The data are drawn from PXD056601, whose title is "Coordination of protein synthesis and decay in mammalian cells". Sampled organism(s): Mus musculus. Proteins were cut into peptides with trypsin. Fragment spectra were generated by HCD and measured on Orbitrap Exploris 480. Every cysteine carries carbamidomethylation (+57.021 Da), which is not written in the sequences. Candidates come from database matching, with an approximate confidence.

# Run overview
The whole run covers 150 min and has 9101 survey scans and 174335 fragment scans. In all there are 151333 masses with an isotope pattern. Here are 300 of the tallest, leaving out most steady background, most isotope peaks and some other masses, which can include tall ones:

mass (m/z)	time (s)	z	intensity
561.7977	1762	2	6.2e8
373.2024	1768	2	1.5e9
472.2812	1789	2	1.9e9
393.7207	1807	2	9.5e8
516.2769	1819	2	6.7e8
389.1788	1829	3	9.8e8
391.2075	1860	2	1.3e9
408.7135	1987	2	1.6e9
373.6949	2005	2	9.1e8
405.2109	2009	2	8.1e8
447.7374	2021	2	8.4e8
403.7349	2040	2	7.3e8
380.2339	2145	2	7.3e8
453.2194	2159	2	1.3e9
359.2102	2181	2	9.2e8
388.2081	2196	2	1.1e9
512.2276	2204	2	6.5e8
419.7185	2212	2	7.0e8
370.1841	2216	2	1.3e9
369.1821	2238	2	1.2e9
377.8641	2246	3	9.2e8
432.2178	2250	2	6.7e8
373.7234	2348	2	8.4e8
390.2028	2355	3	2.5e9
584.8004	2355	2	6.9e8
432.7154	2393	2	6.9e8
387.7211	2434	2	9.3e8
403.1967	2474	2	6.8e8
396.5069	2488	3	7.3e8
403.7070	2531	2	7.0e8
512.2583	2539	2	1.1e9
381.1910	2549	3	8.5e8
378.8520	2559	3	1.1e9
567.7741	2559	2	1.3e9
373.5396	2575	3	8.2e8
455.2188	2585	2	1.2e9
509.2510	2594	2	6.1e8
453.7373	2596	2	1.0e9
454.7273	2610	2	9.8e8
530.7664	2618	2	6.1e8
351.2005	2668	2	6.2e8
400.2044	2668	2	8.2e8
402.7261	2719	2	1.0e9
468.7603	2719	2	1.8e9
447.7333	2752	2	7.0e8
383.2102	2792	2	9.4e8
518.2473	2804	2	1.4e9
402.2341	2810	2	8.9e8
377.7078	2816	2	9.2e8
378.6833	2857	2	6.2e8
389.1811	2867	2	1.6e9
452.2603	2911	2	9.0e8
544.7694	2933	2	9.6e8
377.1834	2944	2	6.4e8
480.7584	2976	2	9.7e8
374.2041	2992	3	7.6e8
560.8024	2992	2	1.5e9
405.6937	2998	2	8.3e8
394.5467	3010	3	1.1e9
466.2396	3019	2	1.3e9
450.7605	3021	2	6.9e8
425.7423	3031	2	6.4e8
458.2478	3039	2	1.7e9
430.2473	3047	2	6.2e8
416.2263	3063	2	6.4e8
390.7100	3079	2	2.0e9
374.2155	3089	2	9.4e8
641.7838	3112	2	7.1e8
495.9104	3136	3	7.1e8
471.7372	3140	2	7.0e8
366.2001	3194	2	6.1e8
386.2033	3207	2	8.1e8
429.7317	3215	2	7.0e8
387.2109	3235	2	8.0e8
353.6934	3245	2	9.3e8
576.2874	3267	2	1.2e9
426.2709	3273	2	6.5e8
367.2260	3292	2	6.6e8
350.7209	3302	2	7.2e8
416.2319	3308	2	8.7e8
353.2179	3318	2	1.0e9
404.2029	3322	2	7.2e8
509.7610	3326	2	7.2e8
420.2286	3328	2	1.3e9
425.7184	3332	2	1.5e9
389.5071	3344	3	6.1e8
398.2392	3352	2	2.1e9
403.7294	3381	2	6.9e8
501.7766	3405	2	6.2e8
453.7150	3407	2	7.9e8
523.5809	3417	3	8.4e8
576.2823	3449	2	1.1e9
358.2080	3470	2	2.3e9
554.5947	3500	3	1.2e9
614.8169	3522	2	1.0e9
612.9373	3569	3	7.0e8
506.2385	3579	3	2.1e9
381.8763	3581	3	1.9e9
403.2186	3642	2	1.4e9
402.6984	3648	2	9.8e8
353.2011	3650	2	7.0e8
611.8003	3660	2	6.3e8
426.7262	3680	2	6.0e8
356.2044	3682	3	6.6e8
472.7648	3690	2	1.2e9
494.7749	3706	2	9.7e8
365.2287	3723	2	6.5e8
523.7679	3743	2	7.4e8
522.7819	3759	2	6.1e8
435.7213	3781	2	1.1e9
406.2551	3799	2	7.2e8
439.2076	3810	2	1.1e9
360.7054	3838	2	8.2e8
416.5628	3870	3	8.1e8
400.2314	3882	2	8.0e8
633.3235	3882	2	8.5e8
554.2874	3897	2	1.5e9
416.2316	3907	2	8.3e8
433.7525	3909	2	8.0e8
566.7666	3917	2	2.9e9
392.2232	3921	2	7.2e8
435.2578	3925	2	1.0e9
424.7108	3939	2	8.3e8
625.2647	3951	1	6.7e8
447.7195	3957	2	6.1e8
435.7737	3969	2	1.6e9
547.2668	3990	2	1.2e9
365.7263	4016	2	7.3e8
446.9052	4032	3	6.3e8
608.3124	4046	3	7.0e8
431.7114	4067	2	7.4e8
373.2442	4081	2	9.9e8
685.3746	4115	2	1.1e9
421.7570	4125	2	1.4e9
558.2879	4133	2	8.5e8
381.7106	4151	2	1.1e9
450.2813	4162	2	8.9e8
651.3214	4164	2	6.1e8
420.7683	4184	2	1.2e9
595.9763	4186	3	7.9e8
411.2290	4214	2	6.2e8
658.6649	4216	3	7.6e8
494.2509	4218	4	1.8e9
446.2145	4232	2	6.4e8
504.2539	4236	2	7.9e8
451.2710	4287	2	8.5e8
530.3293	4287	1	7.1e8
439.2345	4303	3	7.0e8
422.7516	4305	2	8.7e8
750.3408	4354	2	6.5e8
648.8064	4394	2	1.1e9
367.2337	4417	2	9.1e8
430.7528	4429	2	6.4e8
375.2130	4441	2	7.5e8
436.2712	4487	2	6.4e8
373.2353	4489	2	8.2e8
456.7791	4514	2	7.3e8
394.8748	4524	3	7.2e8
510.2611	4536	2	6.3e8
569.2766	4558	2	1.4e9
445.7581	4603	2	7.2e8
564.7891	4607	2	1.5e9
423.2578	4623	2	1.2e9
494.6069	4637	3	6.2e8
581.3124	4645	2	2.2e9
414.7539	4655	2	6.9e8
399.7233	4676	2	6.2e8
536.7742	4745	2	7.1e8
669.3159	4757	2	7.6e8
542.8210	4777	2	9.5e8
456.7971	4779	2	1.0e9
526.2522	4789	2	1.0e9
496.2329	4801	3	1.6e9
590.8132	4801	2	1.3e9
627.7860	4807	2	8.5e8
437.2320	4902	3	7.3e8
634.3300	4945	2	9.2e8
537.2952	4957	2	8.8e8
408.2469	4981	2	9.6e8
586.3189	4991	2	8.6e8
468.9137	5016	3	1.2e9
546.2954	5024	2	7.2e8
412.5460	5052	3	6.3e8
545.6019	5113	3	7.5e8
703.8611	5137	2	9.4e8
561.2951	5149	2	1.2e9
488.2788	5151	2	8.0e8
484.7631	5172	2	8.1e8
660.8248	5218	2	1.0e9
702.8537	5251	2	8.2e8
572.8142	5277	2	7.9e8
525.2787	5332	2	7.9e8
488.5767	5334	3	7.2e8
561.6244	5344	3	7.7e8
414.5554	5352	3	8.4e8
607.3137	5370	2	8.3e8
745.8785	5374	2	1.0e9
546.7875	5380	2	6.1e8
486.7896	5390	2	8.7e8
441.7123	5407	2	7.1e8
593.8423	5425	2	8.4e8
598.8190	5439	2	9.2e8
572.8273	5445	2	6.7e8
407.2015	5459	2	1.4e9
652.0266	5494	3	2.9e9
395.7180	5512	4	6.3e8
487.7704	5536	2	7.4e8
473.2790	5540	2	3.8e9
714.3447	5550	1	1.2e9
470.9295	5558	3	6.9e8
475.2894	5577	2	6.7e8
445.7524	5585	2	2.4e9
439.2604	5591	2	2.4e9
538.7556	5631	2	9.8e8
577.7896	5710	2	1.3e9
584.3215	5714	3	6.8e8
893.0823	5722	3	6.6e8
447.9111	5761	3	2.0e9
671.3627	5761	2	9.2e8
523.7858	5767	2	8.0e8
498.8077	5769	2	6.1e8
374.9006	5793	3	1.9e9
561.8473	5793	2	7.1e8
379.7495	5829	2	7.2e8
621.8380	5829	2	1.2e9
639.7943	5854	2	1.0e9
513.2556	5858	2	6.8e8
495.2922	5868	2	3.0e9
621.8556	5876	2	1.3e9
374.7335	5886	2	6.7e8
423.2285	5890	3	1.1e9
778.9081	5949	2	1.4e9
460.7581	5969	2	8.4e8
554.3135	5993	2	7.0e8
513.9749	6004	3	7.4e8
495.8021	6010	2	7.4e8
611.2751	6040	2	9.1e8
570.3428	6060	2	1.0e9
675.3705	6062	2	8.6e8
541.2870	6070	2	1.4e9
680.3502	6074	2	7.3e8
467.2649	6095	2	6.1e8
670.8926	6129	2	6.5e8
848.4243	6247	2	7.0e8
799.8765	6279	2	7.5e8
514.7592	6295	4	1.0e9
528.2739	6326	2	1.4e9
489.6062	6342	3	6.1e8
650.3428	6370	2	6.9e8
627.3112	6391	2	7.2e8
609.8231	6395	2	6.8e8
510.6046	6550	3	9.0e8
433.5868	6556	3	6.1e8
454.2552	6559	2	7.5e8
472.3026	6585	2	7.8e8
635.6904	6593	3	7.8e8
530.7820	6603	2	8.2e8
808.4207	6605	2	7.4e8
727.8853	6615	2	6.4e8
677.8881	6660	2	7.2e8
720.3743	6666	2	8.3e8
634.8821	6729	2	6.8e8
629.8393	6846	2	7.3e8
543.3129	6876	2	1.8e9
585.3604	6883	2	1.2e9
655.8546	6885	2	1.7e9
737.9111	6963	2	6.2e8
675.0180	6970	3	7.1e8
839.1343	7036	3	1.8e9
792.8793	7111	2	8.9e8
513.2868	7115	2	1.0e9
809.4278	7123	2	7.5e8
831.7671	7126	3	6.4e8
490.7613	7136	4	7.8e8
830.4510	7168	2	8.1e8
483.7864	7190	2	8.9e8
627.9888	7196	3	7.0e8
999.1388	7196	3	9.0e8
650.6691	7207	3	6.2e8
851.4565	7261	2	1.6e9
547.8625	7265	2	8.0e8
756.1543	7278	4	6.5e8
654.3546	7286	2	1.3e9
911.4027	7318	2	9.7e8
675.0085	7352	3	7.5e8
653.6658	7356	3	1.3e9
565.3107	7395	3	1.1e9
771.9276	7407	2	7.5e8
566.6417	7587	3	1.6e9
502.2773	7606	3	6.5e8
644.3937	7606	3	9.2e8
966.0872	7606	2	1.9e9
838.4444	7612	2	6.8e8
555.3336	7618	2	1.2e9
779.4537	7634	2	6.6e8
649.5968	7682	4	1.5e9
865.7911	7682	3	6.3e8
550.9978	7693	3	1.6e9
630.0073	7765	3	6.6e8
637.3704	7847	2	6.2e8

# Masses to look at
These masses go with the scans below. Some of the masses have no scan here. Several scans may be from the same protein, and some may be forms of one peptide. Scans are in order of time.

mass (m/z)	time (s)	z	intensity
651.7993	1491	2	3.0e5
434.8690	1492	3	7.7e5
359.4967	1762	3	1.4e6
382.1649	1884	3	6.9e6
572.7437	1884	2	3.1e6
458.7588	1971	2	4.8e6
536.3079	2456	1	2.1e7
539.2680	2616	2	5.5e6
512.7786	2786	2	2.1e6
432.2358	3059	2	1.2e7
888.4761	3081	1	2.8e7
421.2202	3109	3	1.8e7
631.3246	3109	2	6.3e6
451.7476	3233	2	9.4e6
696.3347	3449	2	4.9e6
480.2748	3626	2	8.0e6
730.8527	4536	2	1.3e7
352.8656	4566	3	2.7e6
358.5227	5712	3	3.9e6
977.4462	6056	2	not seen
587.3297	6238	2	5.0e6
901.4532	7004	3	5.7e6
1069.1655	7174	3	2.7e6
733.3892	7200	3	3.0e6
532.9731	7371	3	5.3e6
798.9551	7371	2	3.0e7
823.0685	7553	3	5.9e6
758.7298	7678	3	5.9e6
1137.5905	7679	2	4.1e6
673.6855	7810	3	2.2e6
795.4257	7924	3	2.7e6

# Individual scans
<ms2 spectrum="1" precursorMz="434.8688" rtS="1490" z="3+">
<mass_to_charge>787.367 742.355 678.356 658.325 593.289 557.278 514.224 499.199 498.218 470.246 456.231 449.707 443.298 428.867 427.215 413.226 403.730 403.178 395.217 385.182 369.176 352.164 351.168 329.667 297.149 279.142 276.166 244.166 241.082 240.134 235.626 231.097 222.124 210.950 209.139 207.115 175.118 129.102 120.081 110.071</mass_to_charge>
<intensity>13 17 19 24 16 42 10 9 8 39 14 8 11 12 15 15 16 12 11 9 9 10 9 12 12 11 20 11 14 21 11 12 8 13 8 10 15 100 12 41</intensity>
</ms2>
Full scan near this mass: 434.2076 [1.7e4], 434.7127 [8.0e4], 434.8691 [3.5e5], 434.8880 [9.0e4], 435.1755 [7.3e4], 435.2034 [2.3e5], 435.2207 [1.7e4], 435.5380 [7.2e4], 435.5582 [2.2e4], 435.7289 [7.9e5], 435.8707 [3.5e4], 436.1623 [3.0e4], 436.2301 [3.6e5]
Assignment: EKEEETSGHTR, 99%
Source protein: DNA mismatch repair protein Msh6 (Msh6, P54276)
Identified fragments:
- immonium H, 110.07
- y1, 175.12
- y3²⁺, 207.12
- internal ET, 231.10
- y4²⁺, 235.63
- b2-H2O, 240.13
- y2, 276.17
- y5²⁺, 279.14
- y6²⁺, 329.67
- b3-H2O, 369.18
- y7-H2O²⁺, 385.18
- y3-H2O, 395.22
- y3, 413.23
- precursor-H2O³⁺, 428.87
- y8-H2O²⁺, 449.71
- y4, 470.25
- b4-H2O, 498.22
- b4-NH3, 499.20
- b9²⁺, 514.22
- y5, 557.28
- y6, 658.33
- y7, 787.37

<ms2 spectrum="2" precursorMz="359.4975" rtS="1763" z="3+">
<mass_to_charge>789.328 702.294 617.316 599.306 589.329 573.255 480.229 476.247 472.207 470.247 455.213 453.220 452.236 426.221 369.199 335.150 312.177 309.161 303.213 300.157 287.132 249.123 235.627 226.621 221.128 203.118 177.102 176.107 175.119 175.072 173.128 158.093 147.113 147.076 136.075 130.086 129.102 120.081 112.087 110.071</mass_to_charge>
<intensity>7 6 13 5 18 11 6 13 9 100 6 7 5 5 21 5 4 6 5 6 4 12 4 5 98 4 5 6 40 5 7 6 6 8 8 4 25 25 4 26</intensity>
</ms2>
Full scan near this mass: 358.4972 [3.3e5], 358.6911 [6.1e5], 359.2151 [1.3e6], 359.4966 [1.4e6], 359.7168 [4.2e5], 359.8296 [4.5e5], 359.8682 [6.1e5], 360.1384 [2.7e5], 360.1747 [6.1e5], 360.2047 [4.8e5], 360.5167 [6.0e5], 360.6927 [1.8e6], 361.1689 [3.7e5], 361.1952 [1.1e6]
Assignment: LSSSETHCR, 99%
Source protein: UPF3 regulator of nonsense transcripts homolog A (Yeast) (Upf3a, Q3ULJ3)
Identified fragments:
- immonium H, 110.07
- immonium R-NH3, 112.09
- y1-NH3, 158.09
- a2, 173.13
- y1, 175.12
- y4²⁺, 287.13
- y2, 335.15
- y3, 472.21
- y4, 573.26
- y5, 702.29
- y6, 789.33

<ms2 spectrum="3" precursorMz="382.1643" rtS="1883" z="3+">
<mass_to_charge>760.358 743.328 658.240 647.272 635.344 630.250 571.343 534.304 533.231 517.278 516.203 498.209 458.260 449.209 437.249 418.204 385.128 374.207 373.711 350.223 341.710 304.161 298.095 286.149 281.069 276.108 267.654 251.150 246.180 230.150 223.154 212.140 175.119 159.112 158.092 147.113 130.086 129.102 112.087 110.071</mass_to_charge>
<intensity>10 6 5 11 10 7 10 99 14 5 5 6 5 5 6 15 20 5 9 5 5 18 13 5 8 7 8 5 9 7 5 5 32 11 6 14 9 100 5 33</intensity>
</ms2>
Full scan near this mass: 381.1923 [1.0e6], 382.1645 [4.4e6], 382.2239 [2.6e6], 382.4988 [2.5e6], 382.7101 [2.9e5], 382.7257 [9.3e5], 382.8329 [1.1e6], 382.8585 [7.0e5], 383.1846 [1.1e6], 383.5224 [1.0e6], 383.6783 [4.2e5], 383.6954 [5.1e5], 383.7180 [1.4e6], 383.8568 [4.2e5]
Assignment: SCHLNDNER, 99%
Source protein: Importin-9 (Ipo9, Q91YE6)
Identified fragments:
- immonium H, 110.07
- immonium R-NH3, 112.09
- y1-NH3, 158.09
- y1, 175.12
- y2-H2O, 286.15
- y2, 304.16
- b3, 385.13
- y3, 418.20
- y7²⁺, 449.21
- b4, 498.21
- y4-NH3, 516.20
- y4, 533.23
- y5-NH3, 630.25
- y5, 647.27
- y6-NH3, 743.33
- y6, 760.36

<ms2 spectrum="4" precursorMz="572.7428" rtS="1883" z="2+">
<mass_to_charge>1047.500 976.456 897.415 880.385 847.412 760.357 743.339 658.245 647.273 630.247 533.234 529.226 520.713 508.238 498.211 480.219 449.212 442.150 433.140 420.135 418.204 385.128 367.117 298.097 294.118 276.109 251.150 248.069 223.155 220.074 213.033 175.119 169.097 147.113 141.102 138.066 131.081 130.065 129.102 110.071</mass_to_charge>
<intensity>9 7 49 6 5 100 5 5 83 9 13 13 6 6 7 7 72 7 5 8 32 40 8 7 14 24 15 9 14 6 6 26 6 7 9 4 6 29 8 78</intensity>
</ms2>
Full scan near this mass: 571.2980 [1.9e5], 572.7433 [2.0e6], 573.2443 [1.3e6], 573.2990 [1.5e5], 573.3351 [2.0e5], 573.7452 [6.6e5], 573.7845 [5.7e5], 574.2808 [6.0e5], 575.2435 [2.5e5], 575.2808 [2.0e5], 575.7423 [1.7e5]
The same neutral mass as scan 3, at another charge and at about the same time. Shared peaks include that scan's b3, b4, y1, y3, y4, y5, y6 and y7²⁺.
Assignment: SCHLNDNER, 99%
Source protein: Importin-9 (Ipo9, Q91YE6)
Identified fragments:
- immonium H, 110.07
- y1, 175.12
- a2, 220.07
- internal HL-CO, 223.16
- b2, 248.07
- internal HL, 251.15
- internal CH, 298.10
- b3-H2O, 367.12
- b3, 385.13
- y3, 418.20
- y7²⁺, 449.21
- internal HLND, 480.22
- b4, 498.21
- y8-NH3²⁺, 520.71
- y8²⁺, 529.23
- y4, 533.23
- y5-NH3, 630.25
- y5, 647.27
- y6, 760.36
- y7-NH3, 880.39
- y7, 897.42

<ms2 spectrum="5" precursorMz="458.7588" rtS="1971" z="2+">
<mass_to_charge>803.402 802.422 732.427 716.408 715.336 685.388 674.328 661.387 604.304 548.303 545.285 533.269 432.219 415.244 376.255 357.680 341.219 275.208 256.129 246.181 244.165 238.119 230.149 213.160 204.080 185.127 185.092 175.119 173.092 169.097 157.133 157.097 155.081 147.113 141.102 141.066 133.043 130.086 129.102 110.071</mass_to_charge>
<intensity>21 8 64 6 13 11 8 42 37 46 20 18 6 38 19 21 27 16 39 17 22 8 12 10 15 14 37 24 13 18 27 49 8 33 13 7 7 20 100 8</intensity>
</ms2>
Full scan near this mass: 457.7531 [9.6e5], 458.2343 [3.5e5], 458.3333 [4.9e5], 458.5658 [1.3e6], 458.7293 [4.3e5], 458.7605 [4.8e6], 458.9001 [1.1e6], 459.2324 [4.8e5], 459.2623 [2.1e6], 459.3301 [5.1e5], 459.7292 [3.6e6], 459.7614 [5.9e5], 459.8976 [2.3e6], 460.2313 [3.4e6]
Assignment: SPALGDTKK, 99%
Source protein: DNA mismatch repair protein Msh6 (Msh6, P54276)
Identified fragments:
- y1-H2O, 129.10
- y1-NH3, 130.09
- internal PA-CO, 141.10
- y1, 147.11
- a2, 157.10
- internal AL-CO, 157.13
- internal PA, 169.10
- b2, 185.09
- internal AL, 185.13
- internal TK, 230.15
- b3-H2O, 238.12
- b3, 256.13
- y2, 275.21
- y3, 376.26
- y8²⁺, 415.24
- y5, 548.30
- y6, 661.39
- y7, 732.43

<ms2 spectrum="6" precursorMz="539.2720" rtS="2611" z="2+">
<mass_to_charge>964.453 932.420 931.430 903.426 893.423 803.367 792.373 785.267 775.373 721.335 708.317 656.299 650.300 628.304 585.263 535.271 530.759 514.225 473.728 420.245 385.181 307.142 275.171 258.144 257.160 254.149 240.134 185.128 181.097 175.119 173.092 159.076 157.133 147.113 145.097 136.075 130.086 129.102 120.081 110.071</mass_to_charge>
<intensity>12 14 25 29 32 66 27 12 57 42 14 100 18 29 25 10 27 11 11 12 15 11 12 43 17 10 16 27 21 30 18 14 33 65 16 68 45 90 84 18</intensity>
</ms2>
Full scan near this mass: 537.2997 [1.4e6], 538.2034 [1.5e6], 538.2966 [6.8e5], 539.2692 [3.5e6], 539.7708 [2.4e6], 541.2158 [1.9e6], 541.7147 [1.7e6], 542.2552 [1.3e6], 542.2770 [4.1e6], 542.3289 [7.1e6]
Assignment: LATAADDSSVK, 99%
Source protein: Pre-mRNA-processing factor 19 (Prpf19, Q99KP6)
Identified fragments:
- y1-H2O, 129.10
- y1-NH3, 130.09
- y1, 147.11
- a2, 157.13
- b2, 185.13
- y4, 420.25
- y10-H2O²⁺, 473.73
- precursor-NH3²⁺, 530.76
- y5, 535.27
- y6, 650.30
- y7, 721.34
- y8, 792.37
- y9, 893.42
- b10, 931.43
- y10, 964.45

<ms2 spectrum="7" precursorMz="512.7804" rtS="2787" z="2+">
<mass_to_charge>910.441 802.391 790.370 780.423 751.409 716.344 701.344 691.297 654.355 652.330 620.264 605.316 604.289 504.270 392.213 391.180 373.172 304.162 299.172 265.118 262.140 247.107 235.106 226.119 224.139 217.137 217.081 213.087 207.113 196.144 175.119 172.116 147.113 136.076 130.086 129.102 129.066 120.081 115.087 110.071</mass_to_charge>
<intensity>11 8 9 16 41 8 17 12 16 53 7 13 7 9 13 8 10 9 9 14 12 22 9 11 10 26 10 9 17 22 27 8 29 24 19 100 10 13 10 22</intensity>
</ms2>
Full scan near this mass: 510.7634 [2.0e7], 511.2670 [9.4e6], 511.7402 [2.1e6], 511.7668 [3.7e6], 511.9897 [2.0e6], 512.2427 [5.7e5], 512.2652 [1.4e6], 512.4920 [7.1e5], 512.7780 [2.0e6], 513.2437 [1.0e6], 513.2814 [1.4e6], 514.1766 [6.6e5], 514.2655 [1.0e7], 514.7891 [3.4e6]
Assignment: MLKPYTGSK, 99%
Source protein: DNA mismatch repair protein Msh6 (Msh6, P54276)
Identified fragments:
- y1-H2O, 129.10
- y1-NH3, 130.09
- immonium Y, 136.08
- y1, 147.11
- a2, 217.14
- y4, 392.21
- precursor-NH3²⁺, 504.27
- y6, 652.33
- y7, 780.42

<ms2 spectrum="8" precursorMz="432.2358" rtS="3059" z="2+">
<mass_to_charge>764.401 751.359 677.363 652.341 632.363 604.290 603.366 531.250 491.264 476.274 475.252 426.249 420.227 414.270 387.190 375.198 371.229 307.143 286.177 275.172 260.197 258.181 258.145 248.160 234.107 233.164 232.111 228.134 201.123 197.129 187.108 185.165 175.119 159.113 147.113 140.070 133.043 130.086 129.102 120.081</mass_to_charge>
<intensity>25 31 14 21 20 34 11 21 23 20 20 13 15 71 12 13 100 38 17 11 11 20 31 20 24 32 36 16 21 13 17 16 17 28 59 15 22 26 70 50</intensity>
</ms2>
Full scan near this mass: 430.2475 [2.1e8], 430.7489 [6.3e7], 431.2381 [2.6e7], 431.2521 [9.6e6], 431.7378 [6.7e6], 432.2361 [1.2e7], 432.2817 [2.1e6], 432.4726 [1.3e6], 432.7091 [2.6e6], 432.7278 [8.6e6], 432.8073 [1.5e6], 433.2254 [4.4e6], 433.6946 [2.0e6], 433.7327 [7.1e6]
Assignment: VSSVALCK, 99%
Source protein: Importin-9 (Ipo9, Q91YE6)
Identified fragments:
- y1-H2O, 129.10
- y1-NH3, 130.09
- immonium C(cam), 133.04
- y1, 147.11
- a2, 159.11
- b2, 187.11
- internal SVA, 258.15
- y2, 307.14
- internal SVAL, 371.23
- y3, 420.23
- y4, 491.26
- y6, 677.36
- y7, 764.40

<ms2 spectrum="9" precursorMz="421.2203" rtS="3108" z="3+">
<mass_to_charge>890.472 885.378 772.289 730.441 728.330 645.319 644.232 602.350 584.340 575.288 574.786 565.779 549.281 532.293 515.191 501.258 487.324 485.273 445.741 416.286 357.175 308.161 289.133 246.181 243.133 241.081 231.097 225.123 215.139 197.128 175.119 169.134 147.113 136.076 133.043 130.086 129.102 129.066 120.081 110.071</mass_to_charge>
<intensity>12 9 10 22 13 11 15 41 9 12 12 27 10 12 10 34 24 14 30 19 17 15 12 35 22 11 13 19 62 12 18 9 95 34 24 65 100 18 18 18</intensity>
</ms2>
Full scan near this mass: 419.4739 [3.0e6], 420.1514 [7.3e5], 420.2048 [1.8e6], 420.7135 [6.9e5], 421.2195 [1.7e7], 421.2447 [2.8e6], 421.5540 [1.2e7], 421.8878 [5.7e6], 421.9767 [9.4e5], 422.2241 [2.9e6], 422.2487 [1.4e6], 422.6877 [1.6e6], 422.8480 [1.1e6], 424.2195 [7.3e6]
Assignment: LEECKDAGLVK, 99%
Source protein: Aldo-keto reductase family 1 member C13 (Akr1c13, Q8VC28)
Identified fragments:
- internal AG, 129.07
- y1-H2O, 129.10
- y1-NH3, 130.09
- immonium C(cam), 133.04
- y1, 147.11
- a2, 215.14
- b2-H2O, 225.12
- b2, 243.13
- y2, 246.18
- internal CK, 289.13
- internal DAGL, 357.18
- y4, 416.29
- y8²⁺, 445.74
- y5, 487.32
- y9-H2O²⁺, 501.26
- y10-H2O²⁺, 565.78
- y10²⁺, 574.79
- y10²⁺ M+1, 575.29
- y6-H2O, 584.34
- y6, 602.35
- y7, 730.44
- b8-H2O, 885.38
- y8, 890.47

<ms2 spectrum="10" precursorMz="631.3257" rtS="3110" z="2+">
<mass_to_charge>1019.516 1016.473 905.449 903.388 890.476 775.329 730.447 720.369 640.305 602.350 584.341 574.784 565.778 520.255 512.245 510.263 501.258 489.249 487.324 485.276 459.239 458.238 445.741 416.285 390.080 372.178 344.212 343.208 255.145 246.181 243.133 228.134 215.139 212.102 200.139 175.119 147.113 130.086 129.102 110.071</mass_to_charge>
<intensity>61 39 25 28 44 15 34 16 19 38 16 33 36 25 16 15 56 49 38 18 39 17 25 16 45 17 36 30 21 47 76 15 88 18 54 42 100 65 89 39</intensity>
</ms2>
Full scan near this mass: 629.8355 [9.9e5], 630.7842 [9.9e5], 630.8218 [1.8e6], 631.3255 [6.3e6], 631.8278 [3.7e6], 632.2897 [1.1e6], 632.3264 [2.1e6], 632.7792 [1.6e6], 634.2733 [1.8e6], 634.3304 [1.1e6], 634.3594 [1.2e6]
The same neutral mass as scan 9, in a different charge state and at about the same time. Recurring here: scan 9's y2, y4, y5, y6, y7, y8, y8²⁺ and y10²⁺.
Assignment: LEECKDAGLVK, 99%
Source protein: Aldo-keto reductase family 1 member C13 (Akr1c13, Q8VC28)
Identified fragments:
- y1-H2O, 129.10
- y1-NH3, 130.09
- y1, 147.11
- a2, 215.14
- b2, 243.13
- y2, 246.18
- b3, 372.18
- y4, 416.29
- y8²⁺, 445.74
- y5, 487.32
- y9-H2O²⁺, 501.26
- y9²⁺, 510.26
- y10-H2O²⁺, 565.78
- y10²⁺, 574.78
- y6-H2O, 584.34
- y6, 602.35
- y7, 730.45
- b6, 775.33
- y8, 890.48
- b8, 903.39
- b9, 1016.47
- y9, 1019.52

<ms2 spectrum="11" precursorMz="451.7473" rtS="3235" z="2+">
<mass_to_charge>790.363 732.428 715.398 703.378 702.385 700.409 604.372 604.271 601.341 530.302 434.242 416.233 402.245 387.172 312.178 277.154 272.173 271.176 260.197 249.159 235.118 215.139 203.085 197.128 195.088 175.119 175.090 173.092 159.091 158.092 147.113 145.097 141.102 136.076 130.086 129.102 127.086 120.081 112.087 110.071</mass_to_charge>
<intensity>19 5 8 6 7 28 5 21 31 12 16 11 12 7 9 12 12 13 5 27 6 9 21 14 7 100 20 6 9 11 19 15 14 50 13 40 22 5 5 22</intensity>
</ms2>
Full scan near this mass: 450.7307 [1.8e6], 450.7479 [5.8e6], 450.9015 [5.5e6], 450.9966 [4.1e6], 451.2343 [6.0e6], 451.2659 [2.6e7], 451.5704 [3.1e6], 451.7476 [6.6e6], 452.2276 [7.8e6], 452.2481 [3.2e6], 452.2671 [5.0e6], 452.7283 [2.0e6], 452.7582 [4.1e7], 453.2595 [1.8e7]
Assignment: AMVAQGGLR, 99%
Source protein: DNA mismatch repair protein Msh6 (Msh6, P54276)
Identified fragments:
- immonium R-NH3, 112.09
- y1-NH3, 158.09
- a2, 175.09
- y1, 175.12
- b2, 203.09
- y2-NH3, 271.18
- y4, 402.25
- y8²⁺, 416.23
- y5, 530.30
- y6, 601.34
- y7, 700.41

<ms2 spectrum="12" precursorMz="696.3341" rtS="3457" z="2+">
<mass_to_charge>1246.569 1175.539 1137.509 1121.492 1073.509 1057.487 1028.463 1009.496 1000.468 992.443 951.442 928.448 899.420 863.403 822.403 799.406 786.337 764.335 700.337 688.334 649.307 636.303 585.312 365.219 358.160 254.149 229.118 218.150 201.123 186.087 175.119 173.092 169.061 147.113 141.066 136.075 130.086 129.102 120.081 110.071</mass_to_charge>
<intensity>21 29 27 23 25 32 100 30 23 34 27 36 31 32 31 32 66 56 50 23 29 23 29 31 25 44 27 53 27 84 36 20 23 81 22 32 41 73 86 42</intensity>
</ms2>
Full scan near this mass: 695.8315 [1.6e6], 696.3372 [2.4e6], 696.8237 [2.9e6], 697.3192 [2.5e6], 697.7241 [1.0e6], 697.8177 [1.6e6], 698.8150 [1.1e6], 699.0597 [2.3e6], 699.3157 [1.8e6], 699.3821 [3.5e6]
Assignment: unidentified

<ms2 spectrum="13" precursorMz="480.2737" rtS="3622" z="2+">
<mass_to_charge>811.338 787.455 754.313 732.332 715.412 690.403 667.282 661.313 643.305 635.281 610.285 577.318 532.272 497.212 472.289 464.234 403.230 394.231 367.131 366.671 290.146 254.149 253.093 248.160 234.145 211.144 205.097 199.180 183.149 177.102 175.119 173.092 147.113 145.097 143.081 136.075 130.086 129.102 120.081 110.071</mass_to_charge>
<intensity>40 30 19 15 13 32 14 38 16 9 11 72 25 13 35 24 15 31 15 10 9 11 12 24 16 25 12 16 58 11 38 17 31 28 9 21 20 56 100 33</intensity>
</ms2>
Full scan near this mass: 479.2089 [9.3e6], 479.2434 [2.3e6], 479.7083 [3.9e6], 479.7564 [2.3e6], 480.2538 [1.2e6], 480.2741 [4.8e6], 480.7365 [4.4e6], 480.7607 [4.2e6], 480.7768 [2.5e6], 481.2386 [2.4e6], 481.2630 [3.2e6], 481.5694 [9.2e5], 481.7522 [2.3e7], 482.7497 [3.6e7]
Assignment: ATPILSETK, 99%
Source protein: DNA mismatch repair protein Msh6 (Msh6, P54276)
Identified fragments:
- y1-H2O, 129.10
- y1-NH3, 130.09
- a2, 145.10
- y1, 147.11
- b2, 173.09
- y2, 248.16
- y7²⁺, 394.23
- y4, 464.23
- y5, 577.32
- y6, 690.40
- y7, 787.46

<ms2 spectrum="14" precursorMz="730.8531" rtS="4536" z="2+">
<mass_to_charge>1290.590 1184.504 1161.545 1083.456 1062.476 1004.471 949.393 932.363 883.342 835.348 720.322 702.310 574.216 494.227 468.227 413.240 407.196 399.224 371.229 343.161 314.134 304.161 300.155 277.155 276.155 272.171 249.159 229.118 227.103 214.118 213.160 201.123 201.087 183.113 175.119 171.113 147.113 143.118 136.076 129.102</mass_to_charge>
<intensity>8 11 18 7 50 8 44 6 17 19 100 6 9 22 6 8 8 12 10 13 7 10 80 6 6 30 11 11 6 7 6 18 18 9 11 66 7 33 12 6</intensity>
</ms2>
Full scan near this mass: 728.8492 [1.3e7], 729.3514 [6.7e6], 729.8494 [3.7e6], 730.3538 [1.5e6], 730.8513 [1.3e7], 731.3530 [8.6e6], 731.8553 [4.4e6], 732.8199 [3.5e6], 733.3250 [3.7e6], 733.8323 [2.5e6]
Assignment: VAEVLNDPESMEK, 99%
Source protein: Kinesin light chain 1 (Klc1, O88447)
Identified fragments:
- y1-H2O, 129.10
- a2, 143.12
- y1, 147.11
- b2, 171.11
- internal AE, 201.09
- internal EV-CO, 201.12
- internal VL, 213.16
- internal PE, 227.10
- internal EV, 229.12
- y2, 276.16
- b3, 300.16
- internal PES, 314.13
- internal LND, 343.16
- a4, 371.23
- b4, 399.22
- y3, 407.20
- internal AEVL, 413.24
- y4, 494.23
- internal PESME, 574.22
- y6-H2O, 702.31
- y6, 720.32
- y7, 835.35
- y8-NH3, 932.36
- y8, 949.39
- y9, 1062.48
- y10, 1161.55
- y11, 1290.59

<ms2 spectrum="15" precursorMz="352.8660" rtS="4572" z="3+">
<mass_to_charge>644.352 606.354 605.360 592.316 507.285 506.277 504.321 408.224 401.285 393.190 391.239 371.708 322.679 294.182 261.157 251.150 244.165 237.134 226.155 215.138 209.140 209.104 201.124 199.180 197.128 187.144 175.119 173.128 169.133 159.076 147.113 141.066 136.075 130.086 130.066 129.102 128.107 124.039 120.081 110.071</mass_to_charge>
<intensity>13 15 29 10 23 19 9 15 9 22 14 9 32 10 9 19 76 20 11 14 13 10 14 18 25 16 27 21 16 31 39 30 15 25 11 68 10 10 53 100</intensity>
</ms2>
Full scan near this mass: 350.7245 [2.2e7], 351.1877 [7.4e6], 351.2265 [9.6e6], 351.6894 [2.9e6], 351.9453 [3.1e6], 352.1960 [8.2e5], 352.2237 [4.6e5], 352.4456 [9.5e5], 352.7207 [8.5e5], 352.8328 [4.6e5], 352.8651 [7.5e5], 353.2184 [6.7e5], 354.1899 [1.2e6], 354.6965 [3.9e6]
Assignment: GELIHVFNK, 99%
Source protein: Cytosolic 5'-nucleotidase 3A (Nt5c3a, Q9D020)
Identified fragments:
- immonium H, 110.07
- immonium F, 120.08
- y1-H2O, 129.10
- y1-NH3, 130.09
- y1, 147.11
- a2, 159.08
- y2, 261.16
- y5²⁺, 322.68
- y3, 408.22
- y5, 644.35

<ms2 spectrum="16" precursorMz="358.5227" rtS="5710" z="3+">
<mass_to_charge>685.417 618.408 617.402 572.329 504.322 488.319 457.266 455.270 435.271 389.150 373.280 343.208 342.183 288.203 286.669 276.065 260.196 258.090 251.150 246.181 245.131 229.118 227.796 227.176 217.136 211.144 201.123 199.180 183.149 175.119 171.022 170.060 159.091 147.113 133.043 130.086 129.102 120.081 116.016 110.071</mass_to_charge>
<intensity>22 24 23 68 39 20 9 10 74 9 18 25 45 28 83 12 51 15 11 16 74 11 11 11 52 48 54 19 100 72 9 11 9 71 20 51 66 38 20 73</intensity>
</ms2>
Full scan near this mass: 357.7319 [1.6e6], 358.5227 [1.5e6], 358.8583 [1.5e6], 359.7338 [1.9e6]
Assignment: CDIIHFLR, 99%
Source protein: Tip-associated protein (Nxf3, Q4ZGD9)
Identified fragments:
- immonium H, 110.07
- immonium F, 120.08
- a1, 133.04
- y1, 175.12
- b2, 276.07
- y4²⁺, 286.67
- y2, 288.20
- y5²⁺, 343.21
- b3, 389.15
- y3, 435.27
- y7²⁺, 457.27
- y4, 572.33
- y5, 685.42

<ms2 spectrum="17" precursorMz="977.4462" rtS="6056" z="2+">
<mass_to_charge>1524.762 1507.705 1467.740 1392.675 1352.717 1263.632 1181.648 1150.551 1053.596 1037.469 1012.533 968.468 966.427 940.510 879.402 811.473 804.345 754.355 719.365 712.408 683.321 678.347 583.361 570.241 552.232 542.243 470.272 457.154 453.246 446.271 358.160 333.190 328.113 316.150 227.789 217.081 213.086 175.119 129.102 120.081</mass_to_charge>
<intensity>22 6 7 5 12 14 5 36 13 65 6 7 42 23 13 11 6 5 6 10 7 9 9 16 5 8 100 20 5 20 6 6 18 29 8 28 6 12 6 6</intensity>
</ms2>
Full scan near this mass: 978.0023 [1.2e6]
Assignment: FSPDDELLASCSADGTLR, 99%
Source protein: Apoptotic protease-activating factor 1 (Apaf1, O88879)
Identified fragments:
- immonium F, 120.08
- y1, 175.12
- internal PDD, 328.11
- internal DEL, 358.16
- y4, 446.27
- internal PDDE, 457.15
- internal PDDEL, 570.24
- internal PDDELL, 683.32
- y7, 719.37
- y14²⁺, 754.36
- b7, 804.35
- y8, 879.40
- y9, 966.43
- y10, 1037.47
- y11, 1150.55
- y12, 1263.63
- y13, 1392.68
- y14, 1507.71

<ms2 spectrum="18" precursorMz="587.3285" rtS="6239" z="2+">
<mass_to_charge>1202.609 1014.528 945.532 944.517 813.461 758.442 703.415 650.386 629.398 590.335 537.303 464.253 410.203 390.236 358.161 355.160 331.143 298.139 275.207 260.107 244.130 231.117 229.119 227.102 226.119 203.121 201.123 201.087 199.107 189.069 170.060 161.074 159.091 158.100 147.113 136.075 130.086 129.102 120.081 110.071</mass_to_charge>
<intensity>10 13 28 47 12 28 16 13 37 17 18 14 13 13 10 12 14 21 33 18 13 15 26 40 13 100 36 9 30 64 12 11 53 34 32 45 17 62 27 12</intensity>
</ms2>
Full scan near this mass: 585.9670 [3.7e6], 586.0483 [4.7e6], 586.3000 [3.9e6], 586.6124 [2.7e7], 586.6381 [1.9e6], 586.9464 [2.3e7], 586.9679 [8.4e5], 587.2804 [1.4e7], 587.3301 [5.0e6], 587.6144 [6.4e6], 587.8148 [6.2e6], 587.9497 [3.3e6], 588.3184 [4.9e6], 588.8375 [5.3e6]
Assignment: VEEIICGLIK, 99%
Source protein: Cytosolic 5'-nucleotidase 3A (Nt5c3a, Q9D020)
Identified fragments:
- y1-H2O, 129.10
- y1-NH3, 130.09
- y1, 147.11
- a2, 201.12
- b2, 229.12
- b3, 358.16
- y5, 590.34
- y6, 703.42
- y8, 945.53

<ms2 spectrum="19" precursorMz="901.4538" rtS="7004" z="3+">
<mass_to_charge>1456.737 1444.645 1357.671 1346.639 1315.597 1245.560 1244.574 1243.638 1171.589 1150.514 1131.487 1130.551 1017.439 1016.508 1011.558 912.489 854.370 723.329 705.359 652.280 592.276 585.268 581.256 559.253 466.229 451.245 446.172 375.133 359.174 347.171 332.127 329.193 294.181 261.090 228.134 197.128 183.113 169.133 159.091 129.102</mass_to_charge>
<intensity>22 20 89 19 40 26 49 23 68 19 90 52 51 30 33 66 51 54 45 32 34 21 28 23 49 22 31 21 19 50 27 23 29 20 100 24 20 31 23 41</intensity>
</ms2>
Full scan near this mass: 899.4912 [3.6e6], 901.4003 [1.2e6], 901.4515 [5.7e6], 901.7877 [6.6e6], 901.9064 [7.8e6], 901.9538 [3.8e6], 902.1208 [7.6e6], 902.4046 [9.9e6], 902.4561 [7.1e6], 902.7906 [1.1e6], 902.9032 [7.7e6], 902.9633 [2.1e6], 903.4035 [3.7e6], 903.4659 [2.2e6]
Assignment: YKEWVDQNSPVLLNDPVLCDVAK, 90%
Source protein: Aldo-keto reductase family 1 member C13 (Akr1c13, Q8VC28)
Identified fragments:
- y1-H2O, 129.10
- immonium W, 159.09
- y8²⁺, 451.25
- y5, 592.28
- y6, 705.36
- y9, 1016.51
- y10, 1130.55
- b9, 1150.51
- y11, 1243.64
- b11, 1346.64
Apparently also in the isolation window: LNMEAINYMAADGDFK, charge 2, m/z 901.90; its peaks: b2 228.13, y2 294.18, b3 359.17, y4 466.23, b5 559.25, y5 581.26, y7 723.33, y8 854.37, y9 1017.44, y12 1315.60, y13 1444.65

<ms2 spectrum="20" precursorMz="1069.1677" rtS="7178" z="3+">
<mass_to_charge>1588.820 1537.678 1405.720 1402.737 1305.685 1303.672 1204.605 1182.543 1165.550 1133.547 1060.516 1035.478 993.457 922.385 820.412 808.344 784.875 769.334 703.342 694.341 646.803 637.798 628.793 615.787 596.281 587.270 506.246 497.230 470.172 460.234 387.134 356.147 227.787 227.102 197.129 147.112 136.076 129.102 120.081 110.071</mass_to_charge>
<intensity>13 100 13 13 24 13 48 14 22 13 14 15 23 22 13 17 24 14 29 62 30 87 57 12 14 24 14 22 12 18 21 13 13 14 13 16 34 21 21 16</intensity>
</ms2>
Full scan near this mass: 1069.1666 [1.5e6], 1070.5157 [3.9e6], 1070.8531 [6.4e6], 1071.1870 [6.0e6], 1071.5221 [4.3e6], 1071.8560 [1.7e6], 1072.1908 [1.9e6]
Assignment: RPDHPEFNPTTLYVPEEFLNSCTPGMR via the M+1 peak, 90%
Source protein: DNA mismatch repair protein Msh6 (Msh6, P54276)
Identified fragments:
- immonium H, 110.07
- immonium F, 120.08
- immonium Y, 136.08
- internal VP, 197.13
- internal PE, 227.10
- internal PEE, 356.15
- y4, 460.23
- b8²⁺, 497.23
- b4, 506.25
- b10-H2O²⁺, 587.27
- b10²⁺, 596.28
- b11-H2O²⁺, 637.80
- b11²⁺, 646.80
- b12-H2O²⁺, 694.34
- b12²⁺, 703.34
- y13²⁺, 769.33
- b13²⁺, 784.88
- y7, 808.34
- y8, 922.39
- b8, 993.46
- y9, 1035.48
- b19-NH3²⁺, 1133.55
- y10, 1182.54
- y13, 1537.68

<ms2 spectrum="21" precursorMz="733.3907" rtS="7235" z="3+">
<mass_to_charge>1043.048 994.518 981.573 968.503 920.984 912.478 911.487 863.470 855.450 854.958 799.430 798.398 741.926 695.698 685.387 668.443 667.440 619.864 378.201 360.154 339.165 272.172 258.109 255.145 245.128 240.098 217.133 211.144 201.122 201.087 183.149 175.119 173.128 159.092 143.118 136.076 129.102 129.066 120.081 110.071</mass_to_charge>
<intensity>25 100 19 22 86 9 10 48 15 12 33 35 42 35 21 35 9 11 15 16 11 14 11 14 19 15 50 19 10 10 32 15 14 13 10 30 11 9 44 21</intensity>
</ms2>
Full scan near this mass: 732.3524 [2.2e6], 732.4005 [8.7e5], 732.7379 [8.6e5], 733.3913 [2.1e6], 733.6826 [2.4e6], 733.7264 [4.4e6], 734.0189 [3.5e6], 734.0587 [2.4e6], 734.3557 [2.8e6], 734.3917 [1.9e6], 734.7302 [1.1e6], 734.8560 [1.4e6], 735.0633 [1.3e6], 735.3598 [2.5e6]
Assignment: LPFDQDLMTRPTDLALVPR, 99%
Source protein: Tip-associated protein (Nxf3, Q4ZGD9)
Identified fragments:
- immonium F, 120.08
- y1, 175.12
- a2, 183.15
- b2, 211.14
- internal PF-CO, 217.13
- internal PF, 245.13
- y2-NH3, 255.15
- y2, 272.17
- internal PFD, 360.15
- y11²⁺, 619.86
- y6, 668.44
- y12²⁺, 685.39
- y18³⁺, 695.70
- y13²⁺, 741.93
- y15-NH3²⁺, 854.96
- y15²⁺, 863.47
- y16-NH3²⁺, 912.48
- y16²⁺, 920.98
- y9, 981.57
- y17²⁺, 994.52
- y18²⁺, 1043.05
Apparently also in the isolation window: EQVCSWLAEQGLGSYLSSGK, charge 3, m/z 733.68; its peaks: b2 258.11, y4 378.20, y8 798.40, y9 911.49, y10 968.50

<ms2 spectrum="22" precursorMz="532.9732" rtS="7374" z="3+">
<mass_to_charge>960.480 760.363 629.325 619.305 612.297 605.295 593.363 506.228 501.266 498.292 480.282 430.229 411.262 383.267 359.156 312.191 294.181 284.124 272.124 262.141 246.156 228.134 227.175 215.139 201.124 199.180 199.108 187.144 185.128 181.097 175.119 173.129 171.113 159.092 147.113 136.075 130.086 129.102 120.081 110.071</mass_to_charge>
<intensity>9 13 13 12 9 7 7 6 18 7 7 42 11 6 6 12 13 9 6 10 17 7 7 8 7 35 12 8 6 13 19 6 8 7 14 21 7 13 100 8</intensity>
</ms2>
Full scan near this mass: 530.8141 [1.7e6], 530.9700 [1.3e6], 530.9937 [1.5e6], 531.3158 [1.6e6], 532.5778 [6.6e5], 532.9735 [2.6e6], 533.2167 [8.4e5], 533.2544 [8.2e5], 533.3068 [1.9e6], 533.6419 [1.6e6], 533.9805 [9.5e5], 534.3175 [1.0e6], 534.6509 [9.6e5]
Assignment: LIPTLVSIMQAPADK, 99%
Source protein: Importin-9 (Ipo9, Q91YE6)
Identified fragments:
- y1-H2O, 129.10
- y1-NH3, 130.09
- y1, 147.11
- a2, 199.18
- b2, 227.18
- y2, 262.14
- internal PAD, 284.12
- internal IPT-H2O, 294.18
- internal IPT, 312.19
- internal PTLV, 411.26
- y4, 430.23
- internal PTLVS, 498.29
- y5, 501.27
- y6-NH3, 612.30
- y6, 629.33
- y7, 760.36
- y9, 960.48

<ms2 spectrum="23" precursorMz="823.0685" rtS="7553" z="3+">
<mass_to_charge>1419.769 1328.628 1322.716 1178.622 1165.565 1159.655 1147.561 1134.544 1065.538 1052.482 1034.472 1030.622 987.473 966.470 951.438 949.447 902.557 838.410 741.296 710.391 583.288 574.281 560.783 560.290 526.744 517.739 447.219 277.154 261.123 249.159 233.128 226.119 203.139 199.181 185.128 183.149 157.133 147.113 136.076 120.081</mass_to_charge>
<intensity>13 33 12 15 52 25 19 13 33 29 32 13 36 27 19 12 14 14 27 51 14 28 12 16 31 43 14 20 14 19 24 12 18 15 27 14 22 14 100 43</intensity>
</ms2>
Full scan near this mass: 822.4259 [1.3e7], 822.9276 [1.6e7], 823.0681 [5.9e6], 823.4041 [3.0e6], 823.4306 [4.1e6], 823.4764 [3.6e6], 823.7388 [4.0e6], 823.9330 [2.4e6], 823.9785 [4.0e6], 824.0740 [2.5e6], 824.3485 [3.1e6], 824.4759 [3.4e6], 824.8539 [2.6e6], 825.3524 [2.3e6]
Assignment: GVGMGMTVPVSFAVFPNEDGSLQK, 60% or other, 40%
Source protein: a variant or close relative of Heme-binding protein 1 (Hebp1, Q9R257), if the peptide is right
Identified fragments:
- immonium F, 120.08
- y1, 147.11
- y9, 987.47
- y10, 1134.54
- y22-NH3²⁺, 1147.56
Apparently also in the isolation window: ALGSDHCPITLYLAL, charge 2, m/z 822.42; its peaks: b2 185.13, y2 203.14, b7 741.30, b9 951.44, b10 1052.48, b11 1165.57, b12 1328.63

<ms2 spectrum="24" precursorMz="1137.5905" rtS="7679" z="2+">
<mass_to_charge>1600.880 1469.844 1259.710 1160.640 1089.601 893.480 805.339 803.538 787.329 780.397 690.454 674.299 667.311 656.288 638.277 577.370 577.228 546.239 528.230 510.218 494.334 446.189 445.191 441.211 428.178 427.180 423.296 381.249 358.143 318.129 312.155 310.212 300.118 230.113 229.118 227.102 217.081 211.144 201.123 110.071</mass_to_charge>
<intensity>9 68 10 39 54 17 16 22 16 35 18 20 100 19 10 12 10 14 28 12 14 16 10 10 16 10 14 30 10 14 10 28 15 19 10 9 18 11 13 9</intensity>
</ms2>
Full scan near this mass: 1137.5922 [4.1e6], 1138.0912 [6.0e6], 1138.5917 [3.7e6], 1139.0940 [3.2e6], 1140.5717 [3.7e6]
Assignment: EVTDTQMPLVAPVILPEMYK, 99%
Source protein: Importin-9 (Ipo9, Q91YE6)
Identified fragments:
- a2, 201.12
- internal PL, 211.14
- internal TD, 217.08
- internal PE, 227.10
- b2, 229.12
- internal TQ, 230.11
- internal TDT-H2O, 300.12
- internal PLV, 310.21
- b3-H2O, 312.16
- internal TDT, 318.13
- internal PEM, 358.14
- internal PLVA, 381.25
- internal PVIL, 423.30
- b4-H2O, 427.18
- b4, 445.19
- internal TDTQ, 446.19
- b5-H2O, 528.23
- b5, 546.24
- internal PLVAPV, 577.37
- b6-H2O, 656.29
- y5, 667.31
- b6, 674.30
- y6, 780.40
- b7-H2O, 787.33
- b7, 805.34
- y7, 893.48
- y9, 1089.60
- y10, 1160.64
- y11, 1259.71
- y13, 1469.84
- y14, 1600.88

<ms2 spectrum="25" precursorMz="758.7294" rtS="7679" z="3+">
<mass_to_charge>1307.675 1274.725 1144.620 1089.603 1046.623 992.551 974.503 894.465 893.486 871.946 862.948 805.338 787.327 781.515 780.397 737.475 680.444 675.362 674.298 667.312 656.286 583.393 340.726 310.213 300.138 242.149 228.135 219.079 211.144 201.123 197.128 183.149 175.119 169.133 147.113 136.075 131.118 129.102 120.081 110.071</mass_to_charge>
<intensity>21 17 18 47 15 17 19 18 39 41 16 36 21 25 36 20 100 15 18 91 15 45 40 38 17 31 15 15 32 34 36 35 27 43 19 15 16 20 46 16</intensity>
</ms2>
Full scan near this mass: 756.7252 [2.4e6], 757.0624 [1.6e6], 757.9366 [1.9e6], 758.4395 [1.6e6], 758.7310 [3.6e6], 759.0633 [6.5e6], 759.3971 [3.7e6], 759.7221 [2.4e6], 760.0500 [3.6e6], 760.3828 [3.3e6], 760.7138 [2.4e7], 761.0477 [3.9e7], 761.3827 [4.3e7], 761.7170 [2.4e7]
Same neutral mass as scan 24, in a different charge state and at about the same time. Recurring here: that scan's b6, b7, y5, y6, y7 and y9.
Assignment: EVTDTQMPLVAPVILPEMYK, 90%
Source protein: Importin-9 (Ipo9, Q91YE6)
Identified fragments:
- y1-H2O, 129.10
- immonium Y, 136.08
- y1, 147.11
- a2, 201.12
- internal PLV, 310.21
- b6-H2O, 656.29
- y5, 667.31
- b6, 674.30
- y6, 780.40
- b7-H2O, 787.33
- b7, 805.34
- y7, 893.49
- y8, 992.55
- y9, 1089.60

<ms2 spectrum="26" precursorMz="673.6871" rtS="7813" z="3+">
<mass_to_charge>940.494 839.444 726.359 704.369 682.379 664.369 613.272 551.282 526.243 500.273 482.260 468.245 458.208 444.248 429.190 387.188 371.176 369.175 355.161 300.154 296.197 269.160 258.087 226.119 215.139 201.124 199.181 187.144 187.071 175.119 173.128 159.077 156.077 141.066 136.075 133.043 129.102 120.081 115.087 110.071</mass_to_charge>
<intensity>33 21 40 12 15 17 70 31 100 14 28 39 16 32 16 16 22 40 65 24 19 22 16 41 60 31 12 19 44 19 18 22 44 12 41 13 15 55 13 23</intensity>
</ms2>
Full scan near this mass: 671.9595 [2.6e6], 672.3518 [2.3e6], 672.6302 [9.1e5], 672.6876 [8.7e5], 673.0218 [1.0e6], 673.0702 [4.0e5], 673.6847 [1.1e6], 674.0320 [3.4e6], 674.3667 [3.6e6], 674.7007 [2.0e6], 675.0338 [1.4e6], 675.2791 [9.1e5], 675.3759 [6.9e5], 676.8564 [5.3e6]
Assignment: QAGLLAVMAQLGCYVPAEK, 60% or other, 40%
Source protein: DNA mismatch repair protein Msh6 (Msh6, P54276), if the peptide is right
Identified fragments:
- y1-H2O, 129.10
- immonium C(cam), 133.04
- immonium Y, 136.08
- y4, 444.25

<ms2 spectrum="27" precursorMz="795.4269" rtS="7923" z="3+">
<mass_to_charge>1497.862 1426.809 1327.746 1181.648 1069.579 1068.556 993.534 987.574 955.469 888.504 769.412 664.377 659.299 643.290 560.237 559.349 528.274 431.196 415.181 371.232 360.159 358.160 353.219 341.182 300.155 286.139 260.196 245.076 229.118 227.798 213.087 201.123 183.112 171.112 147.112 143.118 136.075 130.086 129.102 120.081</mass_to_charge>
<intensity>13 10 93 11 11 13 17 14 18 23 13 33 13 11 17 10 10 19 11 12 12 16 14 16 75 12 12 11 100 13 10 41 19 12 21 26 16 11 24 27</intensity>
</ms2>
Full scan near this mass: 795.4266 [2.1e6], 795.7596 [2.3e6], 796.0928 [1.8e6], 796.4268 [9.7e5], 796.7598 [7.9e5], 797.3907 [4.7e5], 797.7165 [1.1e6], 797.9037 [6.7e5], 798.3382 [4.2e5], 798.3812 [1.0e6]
Assignment: LDAVEDLMAVPDKVTEVADLLK, 99%
Source protein: DNA mismatch repair protein Msh6 (Msh6, P54276)
Identified fragments:
- y1-H2O, 129.10
- y1-NH3, 130.09
- internal AV-CO, 143.12
- y1, 147.11
- internal AV, 171.11
- a2, 201.12
- internal PD, 213.09
- b2, 229.12
- internal ED, 245.08
- y2, 260.20
- internal DAV, 286.14
- b3, 300.16
- internal PDK, 341.18
- internal EDL, 358.16
- internal DLM, 360.16
- internal DAVE, 415.18
- internal DLMA, 431.20
- b5, 528.27
- y5, 559.35
- b6, 643.29
- y12²⁺, 664.38
- y8, 888.50
- y9, 987.57
- y18²⁺, 993.53
- y20-H2O²⁺, 1069.58
- y12, 1327.75
- y13, 1426.81
- y14, 1497.86

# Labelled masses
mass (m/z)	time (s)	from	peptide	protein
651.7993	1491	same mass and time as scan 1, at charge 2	EKEEETSGHTR	Msh6
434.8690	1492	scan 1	EKEEETSGHTR	Msh6
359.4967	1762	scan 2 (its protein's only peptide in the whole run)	LSSSETHCR	Upf3a (rests on one peptide)
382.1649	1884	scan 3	SCHLNDNER	Ipo9
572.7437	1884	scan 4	SCHLNDNER	Ipo9
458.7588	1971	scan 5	SPALGDTKK	Msh6
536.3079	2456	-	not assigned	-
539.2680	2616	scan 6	LATAADDSSVK	Prpf19
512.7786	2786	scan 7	MLKPYTGSK	Msh6
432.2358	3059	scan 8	VSSVALCK	Ipo9
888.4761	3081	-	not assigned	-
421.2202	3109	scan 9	LEECKDAGLVK	Akr1c13
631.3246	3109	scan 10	LEECKDAGLVK	Akr1c13
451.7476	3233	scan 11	AMVAQGGLR	Msh6
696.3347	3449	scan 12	not assigned	-
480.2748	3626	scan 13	ATPILSETK	Msh6
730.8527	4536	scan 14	VAEVLNDPESMEK	Klc1
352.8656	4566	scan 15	GELIHVFNK	Nt5c3a
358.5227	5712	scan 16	CDIIHFLR	Nxf3
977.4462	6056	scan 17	FSPDDELLASCSADGTLR	Apaf1
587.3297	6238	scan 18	VEEIICGLIK	Nt5c3a
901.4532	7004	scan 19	YKEWVDQNSPVLLNDPVLCDVAK	Akr1c13
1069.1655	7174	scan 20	RPDHPEFNPTTLYVPEEFLNSCTPGMR via the M+1 peak	Msh6
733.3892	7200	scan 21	LPFDQDLMTRPTDLALVPR	Nxf3
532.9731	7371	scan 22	LIPTLVSIMQAPADK	Ipo9
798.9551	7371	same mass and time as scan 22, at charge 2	LIPTLVSIMQAPADK	Ipo9
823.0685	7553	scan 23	GVGMGMTVPVSFAVFPNEDGSLQK (uncertain)	a variant or close relative of Hebp1, if the peptide is right
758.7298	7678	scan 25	EVTDTQMPLVAPVILPEMYK	Ipo9
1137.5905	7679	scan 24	EVTDTQMPLVAPVILPEMYK	Ipo9
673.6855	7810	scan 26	QAGLLAVMAQLGCYVPAEK (uncertain)	Msh6, if the peptide is right
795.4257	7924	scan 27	LDAVEDLMAVPDKVTEVADLLK	Msh6

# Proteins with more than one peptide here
- Scans 1, 5, 7, 11, 13, 20 and 27: 7 peptides of DNA mismatch repair protein Msh6 (Msh6, P54276). These scans cover residues 14-22, 147-155, 303-311, 325-333, 384-410, 543-553 and 789-810 of its 1358 residues. Scan 26 may belong here too.
- Scans 3, 4, 8, 22, 24 and 25: 4 peptides of Importin-9 (Ipo9, Q91YE6). These scans cover residues 176-195, 647-661, 858-865 and 1025-1033 of its 1041 residues.
- Scans 9, 10 and 19: 2 peptides of Aldo-keto reductase family 1 member C13 (Akr1c13, Q8VC28). These scans cover residues 151-161 and 224-246 of its 323 residues.
- Scans 15 and 18: 2 peptides of Cytosolic 5'-nucleotidase 3A (Nt5c3a, Q9D020). These scans cover residues 63-72 and 239-247 of its 331 residues.
- Scans 16 and 21: 2 peptides of Tip-associated protein (Nxf3, Q4ZGD9). These scans cover residues 200-218 and 392-399 of its 553 residues.